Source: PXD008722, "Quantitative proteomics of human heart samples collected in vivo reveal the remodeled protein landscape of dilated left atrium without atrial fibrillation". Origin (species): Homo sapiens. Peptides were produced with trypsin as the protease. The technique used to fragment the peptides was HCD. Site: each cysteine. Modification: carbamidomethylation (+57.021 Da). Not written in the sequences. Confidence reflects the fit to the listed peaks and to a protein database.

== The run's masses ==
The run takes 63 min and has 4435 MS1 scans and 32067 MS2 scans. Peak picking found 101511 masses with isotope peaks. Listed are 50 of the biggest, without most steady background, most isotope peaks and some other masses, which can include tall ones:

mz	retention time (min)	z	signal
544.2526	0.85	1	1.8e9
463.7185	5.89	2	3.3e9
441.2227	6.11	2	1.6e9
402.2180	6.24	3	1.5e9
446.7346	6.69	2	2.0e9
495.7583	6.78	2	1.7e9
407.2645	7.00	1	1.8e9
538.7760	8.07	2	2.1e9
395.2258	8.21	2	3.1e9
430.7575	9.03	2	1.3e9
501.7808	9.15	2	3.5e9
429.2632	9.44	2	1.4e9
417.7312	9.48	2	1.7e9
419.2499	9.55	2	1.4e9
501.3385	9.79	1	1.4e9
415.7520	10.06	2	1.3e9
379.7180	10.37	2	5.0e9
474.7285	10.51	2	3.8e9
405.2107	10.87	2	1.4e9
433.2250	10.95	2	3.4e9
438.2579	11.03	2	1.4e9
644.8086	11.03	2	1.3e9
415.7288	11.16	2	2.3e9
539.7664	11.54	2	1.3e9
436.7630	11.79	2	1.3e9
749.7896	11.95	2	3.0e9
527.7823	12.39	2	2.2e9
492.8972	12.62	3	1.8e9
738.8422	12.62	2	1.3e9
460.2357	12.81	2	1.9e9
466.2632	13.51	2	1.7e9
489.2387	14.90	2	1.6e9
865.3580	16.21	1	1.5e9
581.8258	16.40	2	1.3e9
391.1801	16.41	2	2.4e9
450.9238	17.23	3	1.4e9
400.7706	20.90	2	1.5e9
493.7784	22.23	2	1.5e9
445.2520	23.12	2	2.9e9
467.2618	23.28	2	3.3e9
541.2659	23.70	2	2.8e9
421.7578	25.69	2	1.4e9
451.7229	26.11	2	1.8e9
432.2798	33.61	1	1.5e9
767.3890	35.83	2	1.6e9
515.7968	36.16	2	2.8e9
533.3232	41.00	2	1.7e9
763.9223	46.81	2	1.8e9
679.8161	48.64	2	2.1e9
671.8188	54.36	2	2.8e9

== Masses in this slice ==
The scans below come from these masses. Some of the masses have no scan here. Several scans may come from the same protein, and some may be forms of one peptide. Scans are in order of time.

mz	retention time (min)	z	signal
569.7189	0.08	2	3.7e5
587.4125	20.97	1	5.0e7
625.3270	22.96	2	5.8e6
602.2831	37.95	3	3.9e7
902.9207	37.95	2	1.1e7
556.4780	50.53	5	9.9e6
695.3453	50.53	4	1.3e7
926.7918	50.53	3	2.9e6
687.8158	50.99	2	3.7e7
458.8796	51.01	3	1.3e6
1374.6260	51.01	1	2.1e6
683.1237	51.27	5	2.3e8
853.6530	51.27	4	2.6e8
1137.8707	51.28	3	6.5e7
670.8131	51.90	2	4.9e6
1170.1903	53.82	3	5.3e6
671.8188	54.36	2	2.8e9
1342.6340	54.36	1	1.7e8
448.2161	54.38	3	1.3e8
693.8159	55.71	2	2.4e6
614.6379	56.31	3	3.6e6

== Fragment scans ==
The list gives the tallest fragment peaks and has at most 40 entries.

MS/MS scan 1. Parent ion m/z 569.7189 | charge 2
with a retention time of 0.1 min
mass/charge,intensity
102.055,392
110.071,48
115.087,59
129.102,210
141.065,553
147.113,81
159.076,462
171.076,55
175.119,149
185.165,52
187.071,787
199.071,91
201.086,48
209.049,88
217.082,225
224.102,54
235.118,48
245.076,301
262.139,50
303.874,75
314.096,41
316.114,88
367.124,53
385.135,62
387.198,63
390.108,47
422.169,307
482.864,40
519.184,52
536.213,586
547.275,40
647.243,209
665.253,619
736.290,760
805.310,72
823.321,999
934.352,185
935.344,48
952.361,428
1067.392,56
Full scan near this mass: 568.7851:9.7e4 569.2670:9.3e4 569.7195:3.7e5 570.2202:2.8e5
Rank 1: ADESAENCDK (99%)
Explained peaks: 823.321 y7, 187.071 b2, 736.290 y6, 665.253 y5, 536.213 y4, 159.076 a2, 952.361 y8, 102.055 imm E, 422.169 y3, 245.076 internal DE, 217.082 internal ES, 129.102 y1-H2O, 647.243 y5-H2O, 934.352 y8-H2O, 199.071 internal ES-H2O, 316.114 b3, 147.113 y1, 805.310 y7-H2O, 385.135 b4-H2O, 1067.392 y9, 519.184 y4-NH3, 262.139 y2, 935.344 y8-NH3, 201.086 internal AE, 390.108 internal NCD

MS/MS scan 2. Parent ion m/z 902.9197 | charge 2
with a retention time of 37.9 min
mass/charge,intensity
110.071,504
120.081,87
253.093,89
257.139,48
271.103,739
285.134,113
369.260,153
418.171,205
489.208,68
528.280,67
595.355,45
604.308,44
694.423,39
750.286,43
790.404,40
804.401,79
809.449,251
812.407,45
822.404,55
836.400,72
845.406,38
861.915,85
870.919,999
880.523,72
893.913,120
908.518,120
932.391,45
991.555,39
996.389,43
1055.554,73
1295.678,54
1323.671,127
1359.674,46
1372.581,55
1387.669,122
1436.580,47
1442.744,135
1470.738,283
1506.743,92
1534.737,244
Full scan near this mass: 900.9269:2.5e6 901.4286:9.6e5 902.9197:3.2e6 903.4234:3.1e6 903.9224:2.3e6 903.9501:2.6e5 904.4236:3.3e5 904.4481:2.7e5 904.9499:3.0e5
Rank 1: LVRPEVDVM[+15.9949]CTAFHD (99%)
Explained peaks: 870.919 p-CH4SO 2+, 271.103 y2, 110.071 imm H, 1470.738 b13-CH4SO, 809.449 b7, 1534.737 b13, 418.171 y3, 369.260 b3, 1323.671 b12-CH4SO, 1387.669 b12, 908.518 b8, 893.913 p-H2O 2+, 285.134 internal FH, 1506.743 a13, 253.093 y2-H2O, 120.081 imm F, 1055.554 b9, 836.400 b14 2+, 880.523 a8, 489.208 y4, 528.280 b9 2+, 1372.581 y12-CH4SO, 257.139 internal FH-CO, 1436.580 y12, 1359.674 a12, 595.355 b5, 932.391 y8-CH4SO, 996.389 y8, 750.286 y6, 694.423 b6, 991.555 b9-CH4SO

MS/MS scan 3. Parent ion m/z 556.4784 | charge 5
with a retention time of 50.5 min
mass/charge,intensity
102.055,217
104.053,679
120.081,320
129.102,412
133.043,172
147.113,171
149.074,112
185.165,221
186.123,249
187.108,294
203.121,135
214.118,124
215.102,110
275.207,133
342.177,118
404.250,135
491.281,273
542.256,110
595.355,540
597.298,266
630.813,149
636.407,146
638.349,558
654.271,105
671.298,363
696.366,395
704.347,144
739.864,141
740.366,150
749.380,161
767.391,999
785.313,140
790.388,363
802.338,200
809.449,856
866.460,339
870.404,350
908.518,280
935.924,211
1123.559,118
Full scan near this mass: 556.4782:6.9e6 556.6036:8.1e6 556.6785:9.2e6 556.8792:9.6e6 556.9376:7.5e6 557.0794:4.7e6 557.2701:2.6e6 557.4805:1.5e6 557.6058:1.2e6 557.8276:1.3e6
Relative to scan 2, this peptide measures about 973.53 Da heavier. Shared peaks include that scan's b5, b7 and b8.
Rank 1: LVRPEVDVMCTAFHDNEETFLKK (99%)
Explained peaks: 809.449 b7, 104.053 imm M, 595.355 b5, 129.102 y1-H2O, 790.388 y13 2+, 870.404 y14 2+, 120.081 imm F, 187.108 internal VD-CO, 908.518 b8, 185.165 a2, 102.055 imm E, 935.924 y15 2+, 133.043 imm C(cam), 147.113 y1, 740.366 y12 2+ isotope, 630.813 y10 2+, 636.407 y5, 704.347 y11 2+, 739.864 y12 2+, 275.207 y2, 1123.559 y9, 215.102 internal VD
Probably mixed in: NVQAEEMVEFSSGLK/3 at m/z 556.60, with 214.118 b2, 342.177 b3, 404.250 y4, 491.281 y5, 542.256 b5, 638.349 y6, 671.298 b6, 767.391 y7, 802.338 b7, 866.460 y8

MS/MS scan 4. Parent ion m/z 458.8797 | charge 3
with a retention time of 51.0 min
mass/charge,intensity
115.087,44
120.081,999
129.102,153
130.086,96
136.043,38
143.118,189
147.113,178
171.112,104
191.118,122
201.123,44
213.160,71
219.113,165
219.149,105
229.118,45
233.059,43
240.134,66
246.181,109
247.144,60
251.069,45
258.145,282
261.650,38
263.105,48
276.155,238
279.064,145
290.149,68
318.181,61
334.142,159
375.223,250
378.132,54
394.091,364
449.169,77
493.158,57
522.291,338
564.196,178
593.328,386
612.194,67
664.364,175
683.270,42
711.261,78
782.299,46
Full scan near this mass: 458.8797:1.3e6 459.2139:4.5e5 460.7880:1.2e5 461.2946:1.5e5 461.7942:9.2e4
Rank 1: AVM[+31.9898]DDFAAFVEK (90%)
Explained peaks: 120.081 imm F, 593.328 y5, 394.091 internal M[+31.9898]DD, 522.291 y4, 258.145 y2-H2O, 375.223 y3, 276.155 y2, 143.118 a2, 564.196 b5, 147.113 y1, 664.364 y6, 219.113 internal FA, 334.142 b3, 129.102 y1-H2O, 279.064 internal M[+31.9898]D, 191.118 internal FA-CO, 219.149 internal FV-CO, 171.112 b2, 130.086 y1-NH3, 711.261 b6, 449.169 b4, 290.149 internal FAA, 318.181 internal AFV, 247.144 internal FV, 493.158 internal VM[+31.9898]DD, 378.132 internal VM[+31.9898]D, 263.105 internal VM[+31.9898], 782.299 b7, 229.118 internal VE, 251.069 internal M[+31.9898]D-CO, 201.123 internal VE-CO, 683.270 a6, 261.650 y4 2+

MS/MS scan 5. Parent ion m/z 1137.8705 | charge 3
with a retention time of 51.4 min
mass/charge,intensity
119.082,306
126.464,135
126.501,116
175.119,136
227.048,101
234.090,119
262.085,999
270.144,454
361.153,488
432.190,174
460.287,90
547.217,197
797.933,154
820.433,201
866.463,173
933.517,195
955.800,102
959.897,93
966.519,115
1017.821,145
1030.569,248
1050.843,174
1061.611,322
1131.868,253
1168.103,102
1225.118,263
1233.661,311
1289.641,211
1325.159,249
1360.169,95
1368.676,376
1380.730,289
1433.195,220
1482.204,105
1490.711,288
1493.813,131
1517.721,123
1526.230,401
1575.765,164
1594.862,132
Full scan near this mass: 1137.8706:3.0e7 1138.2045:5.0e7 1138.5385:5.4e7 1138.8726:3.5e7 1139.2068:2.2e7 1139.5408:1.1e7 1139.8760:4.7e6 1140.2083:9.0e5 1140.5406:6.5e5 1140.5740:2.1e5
Rank 1: TCVADESAENCDKSLHTLFGDKLCTVATLR (99%)
Explained peaks: 262.085 b2, 361.153 b3, 1526.230 y27 2+, 1368.676 y24 2+, 1061.611 y9, 1233.661 y11, 1380.730 y12, 1490.711 y26 2+, 1225.118 y21 2+, 1131.868 p-H2O 3+, 1325.159 y23 2+, 1030.569 y18 2+, 1433.195 y25 2+, 1289.641 y22 2+, 820.433 y7, 547.217 b5, 933.517 y8, 432.190 b4, 1050.843 y28 3+, 866.463 y15 2+, 1575.765 y28 2+, 797.933 y14 2+, 1017.821 y27 3+, 175.119 y1, 1594.862 y14, 1493.813 y13, 1517.721 y27-NH3 2+, 234.090 a2, 966.519 y17 2+, 1482.204 y26-NH3 2+, 1168.103 y20 2+, 1360.169 y24-NH3 2+, 959.897 b17 2+, 460.287 y4

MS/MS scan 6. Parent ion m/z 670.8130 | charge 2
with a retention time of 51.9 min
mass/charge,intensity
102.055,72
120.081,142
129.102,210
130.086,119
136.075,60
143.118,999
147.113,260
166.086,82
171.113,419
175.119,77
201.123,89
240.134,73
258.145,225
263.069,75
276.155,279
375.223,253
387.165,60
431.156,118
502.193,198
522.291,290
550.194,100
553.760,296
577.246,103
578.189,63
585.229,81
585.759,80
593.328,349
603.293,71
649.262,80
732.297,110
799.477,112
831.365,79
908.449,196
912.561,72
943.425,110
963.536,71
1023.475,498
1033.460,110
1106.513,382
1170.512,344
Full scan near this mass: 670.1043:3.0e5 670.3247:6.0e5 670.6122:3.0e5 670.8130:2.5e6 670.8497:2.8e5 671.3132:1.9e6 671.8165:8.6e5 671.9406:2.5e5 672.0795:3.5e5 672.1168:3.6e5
Relative to scan 4, this peptide measures about 34.01 Da lighter. Recurring here: that scan's b2, y1, y2, y3, y4 and y5.
Rank 1: AVM[+15.9949]DD[-18.0106]FAAFVEK (85%); or another sequence or form (15%)
Explained peaks: 143.118 a2, 1023.475 y9, 171.113 b2, 1106.513 y10-CH4SO, 593.328 y5, 1170.512 y10, 553.760 y10-CH4SO 2+, 522.291 y4, 276.155 y2, 147.113 y1, 375.223 y3, 258.145 y2-H2O, 129.102 y1-H2O, 908.449 y8, 120.081 imm F, 130.086 y1-NH3, 431.156 internal DD[-18.0106]FA, 577.246 y10-NH3 2+, 585.759 y10 2+, 263.069 internal M[+15.9949]D, 102.055 imm E, 387.165 internal D[-18.0106]FAA

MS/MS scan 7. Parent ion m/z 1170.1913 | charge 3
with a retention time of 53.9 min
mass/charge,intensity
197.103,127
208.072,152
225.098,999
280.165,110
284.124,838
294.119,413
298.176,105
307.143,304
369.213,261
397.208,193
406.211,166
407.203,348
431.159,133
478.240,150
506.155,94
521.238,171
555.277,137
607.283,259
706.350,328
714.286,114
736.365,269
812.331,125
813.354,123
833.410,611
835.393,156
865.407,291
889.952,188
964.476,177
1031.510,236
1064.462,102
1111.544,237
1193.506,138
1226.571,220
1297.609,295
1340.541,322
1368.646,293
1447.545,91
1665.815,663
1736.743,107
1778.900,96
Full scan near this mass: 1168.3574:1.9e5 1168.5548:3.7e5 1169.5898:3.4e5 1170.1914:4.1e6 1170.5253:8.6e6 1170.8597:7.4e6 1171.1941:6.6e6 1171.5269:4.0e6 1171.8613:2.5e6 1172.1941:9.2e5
Rank 1: no peptide assigned

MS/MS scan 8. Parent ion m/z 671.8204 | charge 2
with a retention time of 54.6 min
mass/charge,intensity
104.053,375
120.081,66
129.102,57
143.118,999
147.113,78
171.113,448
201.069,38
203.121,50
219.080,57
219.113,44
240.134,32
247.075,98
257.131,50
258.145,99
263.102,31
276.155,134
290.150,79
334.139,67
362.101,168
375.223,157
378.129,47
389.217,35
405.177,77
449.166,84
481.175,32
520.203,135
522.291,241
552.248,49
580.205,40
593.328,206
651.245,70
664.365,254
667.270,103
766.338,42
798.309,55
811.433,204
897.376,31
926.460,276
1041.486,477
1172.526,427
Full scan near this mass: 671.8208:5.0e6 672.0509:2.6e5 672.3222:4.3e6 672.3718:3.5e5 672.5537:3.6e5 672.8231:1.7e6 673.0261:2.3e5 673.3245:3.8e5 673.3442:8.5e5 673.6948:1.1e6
Against scan 4, the neutral mass is about 31.99 Da lighter. The peaks in common include that scan's b2, y1, y2, y3, y4, y5 and y6.
Rank 1: AVMDDFAAFVEK (99%)
Explained peaks: 143.118 a2, 1041.486 y9, 171.113 b2, 1172.526 y10, 104.053 imm M, 926.460 y8, 664.365 y6, 522.291 y4, 593.328 y5, 811.433 y7, 362.101 internal MDD, 375.223 y3, 276.155 y2, 258.145 y2-H2O, 247.075 internal MD, 449.166 internal DDFA, 290.150 internal FAA, 147.113 y1, 405.177 internal DFAA, 334.139 internal DFA, 120.081 imm F, 129.102 y1-H2O, 219.080 internal MD-CO, 378.129 internal DDF, 219.113 internal FA, 389.217 internal AAFV, 263.102 internal DF

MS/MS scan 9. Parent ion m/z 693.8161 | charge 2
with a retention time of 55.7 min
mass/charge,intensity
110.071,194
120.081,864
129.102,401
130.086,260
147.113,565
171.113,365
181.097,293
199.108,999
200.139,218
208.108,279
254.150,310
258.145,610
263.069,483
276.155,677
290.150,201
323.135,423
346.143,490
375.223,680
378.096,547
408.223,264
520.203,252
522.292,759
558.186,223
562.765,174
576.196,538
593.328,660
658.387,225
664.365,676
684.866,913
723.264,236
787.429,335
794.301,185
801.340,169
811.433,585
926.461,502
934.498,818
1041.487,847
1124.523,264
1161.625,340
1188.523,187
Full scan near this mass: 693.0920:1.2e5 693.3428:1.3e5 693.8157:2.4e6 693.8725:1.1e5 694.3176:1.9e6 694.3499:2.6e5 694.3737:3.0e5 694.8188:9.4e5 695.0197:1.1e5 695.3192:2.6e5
Relative to scan 8, the neutral mass is about 43.99 Da heavier. Shared peaks include that scan's y2, y3, y4, y5, y6, y7, y8 and y9.
Rank 1: [+27.9949]-AVM[+15.9949]DDFAAFVEK (90%)
Explained peaks: 199.108 b2, 120.081 imm F, 1041.487 y9, 522.292 y4, 375.223 y3, 276.155 y2, 664.365 y6, 593.328 y5, 258.145 y2-H2O, 811.433 y7, 147.113 y1, 378.096 internal M[+15.9949]DD, 576.196 b5, 926.461 y8, 346.143 b3, 263.069 internal M[+15.9949]D, 129.102 y1-H2O, 171.113 a2, 181.097 b2-H2O, 1124.523 y10-CH4SO, 130.086 y1-NH3, 723.264 b6, 558.186 b5-H2O, 290.150 internal FAA, 1188.523 y10, 794.301 b7, 801.340 b8-CH4SO

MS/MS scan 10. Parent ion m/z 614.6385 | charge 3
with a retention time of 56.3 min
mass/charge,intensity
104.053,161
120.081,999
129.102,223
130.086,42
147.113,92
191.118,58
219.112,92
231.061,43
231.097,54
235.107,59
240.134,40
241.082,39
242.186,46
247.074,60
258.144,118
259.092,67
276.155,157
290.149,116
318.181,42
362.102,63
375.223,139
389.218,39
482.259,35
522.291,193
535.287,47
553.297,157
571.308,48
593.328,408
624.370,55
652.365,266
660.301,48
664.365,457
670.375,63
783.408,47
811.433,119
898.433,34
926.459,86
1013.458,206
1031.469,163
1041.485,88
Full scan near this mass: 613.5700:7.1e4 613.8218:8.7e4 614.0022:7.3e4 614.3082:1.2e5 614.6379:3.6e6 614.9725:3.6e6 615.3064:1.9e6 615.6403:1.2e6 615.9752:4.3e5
Against scan 8, this peptide measures about 499.27 Da heavier. Recurring here: scan 8's y2, y3, y4, y5, y6, y7, y8 and y9. Moved by the same mass: that scan's b2 to 670.375 (b6 here).
Rank 1: EQ[+0.9840]LKAVMDDFAAFVEK (98%)
Explained peaks: 120.081 imm F, 664.365 y6, 593.328 y5, 652.365 b6-H2O, 129.102 y1-H2O, 1013.458 b9-H2O, 522.291 y4, 1031.469 b9, 104.053 imm M, 276.155 y2, 553.297 b5-H2O, 375.223 y3, 811.433 y7, 258.144 y2-H2O, 290.149 internal FAA, 147.113 y1, 219.112 internal FA, 1041.485 y9, 926.459 y8, 259.092 b2, 362.102 internal MDD, 670.375 b6, 247.074 internal MD, 191.118 internal FA-CO, 231.097 a2, 571.308 b5, 783.408 b7-H2O, 242.186 internal LK, 231.061 internal DD, 318.181 internal AFV, 130.086 y1-NH3, 241.082 b2-H2O, 389.218 internal AAFV, 482.259 b4-H2O, 898.433 b8-H2O

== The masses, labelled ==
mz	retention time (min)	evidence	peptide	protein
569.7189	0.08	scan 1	ADESAENCDK	ALB
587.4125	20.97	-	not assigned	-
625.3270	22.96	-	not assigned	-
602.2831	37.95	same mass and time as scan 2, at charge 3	LVRPEVDVM[+15.9949]CTAFHD	ALB
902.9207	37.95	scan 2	LVRPEVDVM[+15.9949]CTAFHD	ALB
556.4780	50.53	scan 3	LVRPEVDVMCTAFHDNEETFLKK	ALB
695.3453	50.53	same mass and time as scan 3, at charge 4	LVRPEVDVMCTAFHDNEETFLKK	ALB
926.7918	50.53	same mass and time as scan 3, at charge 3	LVRPEVDVMCTAFHDNEETFLKK	ALB
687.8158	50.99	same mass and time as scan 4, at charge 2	AVM[+31.9898]DDFAAFVEK	ALB
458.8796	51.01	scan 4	AVM[+31.9898]DDFAAFVEK	ALB
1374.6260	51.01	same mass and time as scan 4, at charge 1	AVM[+31.9898]DDFAAFVEK	ALB
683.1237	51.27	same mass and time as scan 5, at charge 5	TCVADESAENCDKSLHTLFGDKLCTVATLR	ALB
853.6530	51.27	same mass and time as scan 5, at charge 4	TCVADESAENCDKSLHTLFGDKLCTVATLR	ALB
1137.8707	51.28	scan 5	TCVADESAENCDKSLHTLFGDKLCTVATLR	ALB
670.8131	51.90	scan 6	AVM[+15.9949]DD[-18.0106]FAAFVEK	ALB
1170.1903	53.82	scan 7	not assigned	-
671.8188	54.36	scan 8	AVMDDFAAFVEK	ALB
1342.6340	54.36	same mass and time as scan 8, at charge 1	AVMDDFAAFVEK	ALB
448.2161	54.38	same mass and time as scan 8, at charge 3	AVMDDFAAFVEK	ALB
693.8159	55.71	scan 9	[+27.9949]-AVM[+15.9949]DDFAAFVEK	ALB
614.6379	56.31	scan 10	EQ[+0.9840]LKAVMDDFAAFVEK	ALB

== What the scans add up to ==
- Scans 1, 2, 3, 4, 5, 6, 8, 9 and 10: 6 peptides of Albumin (ALB, P02768). These scans cover residues 76-105, 139-161 and 566-581 of its 609 residues.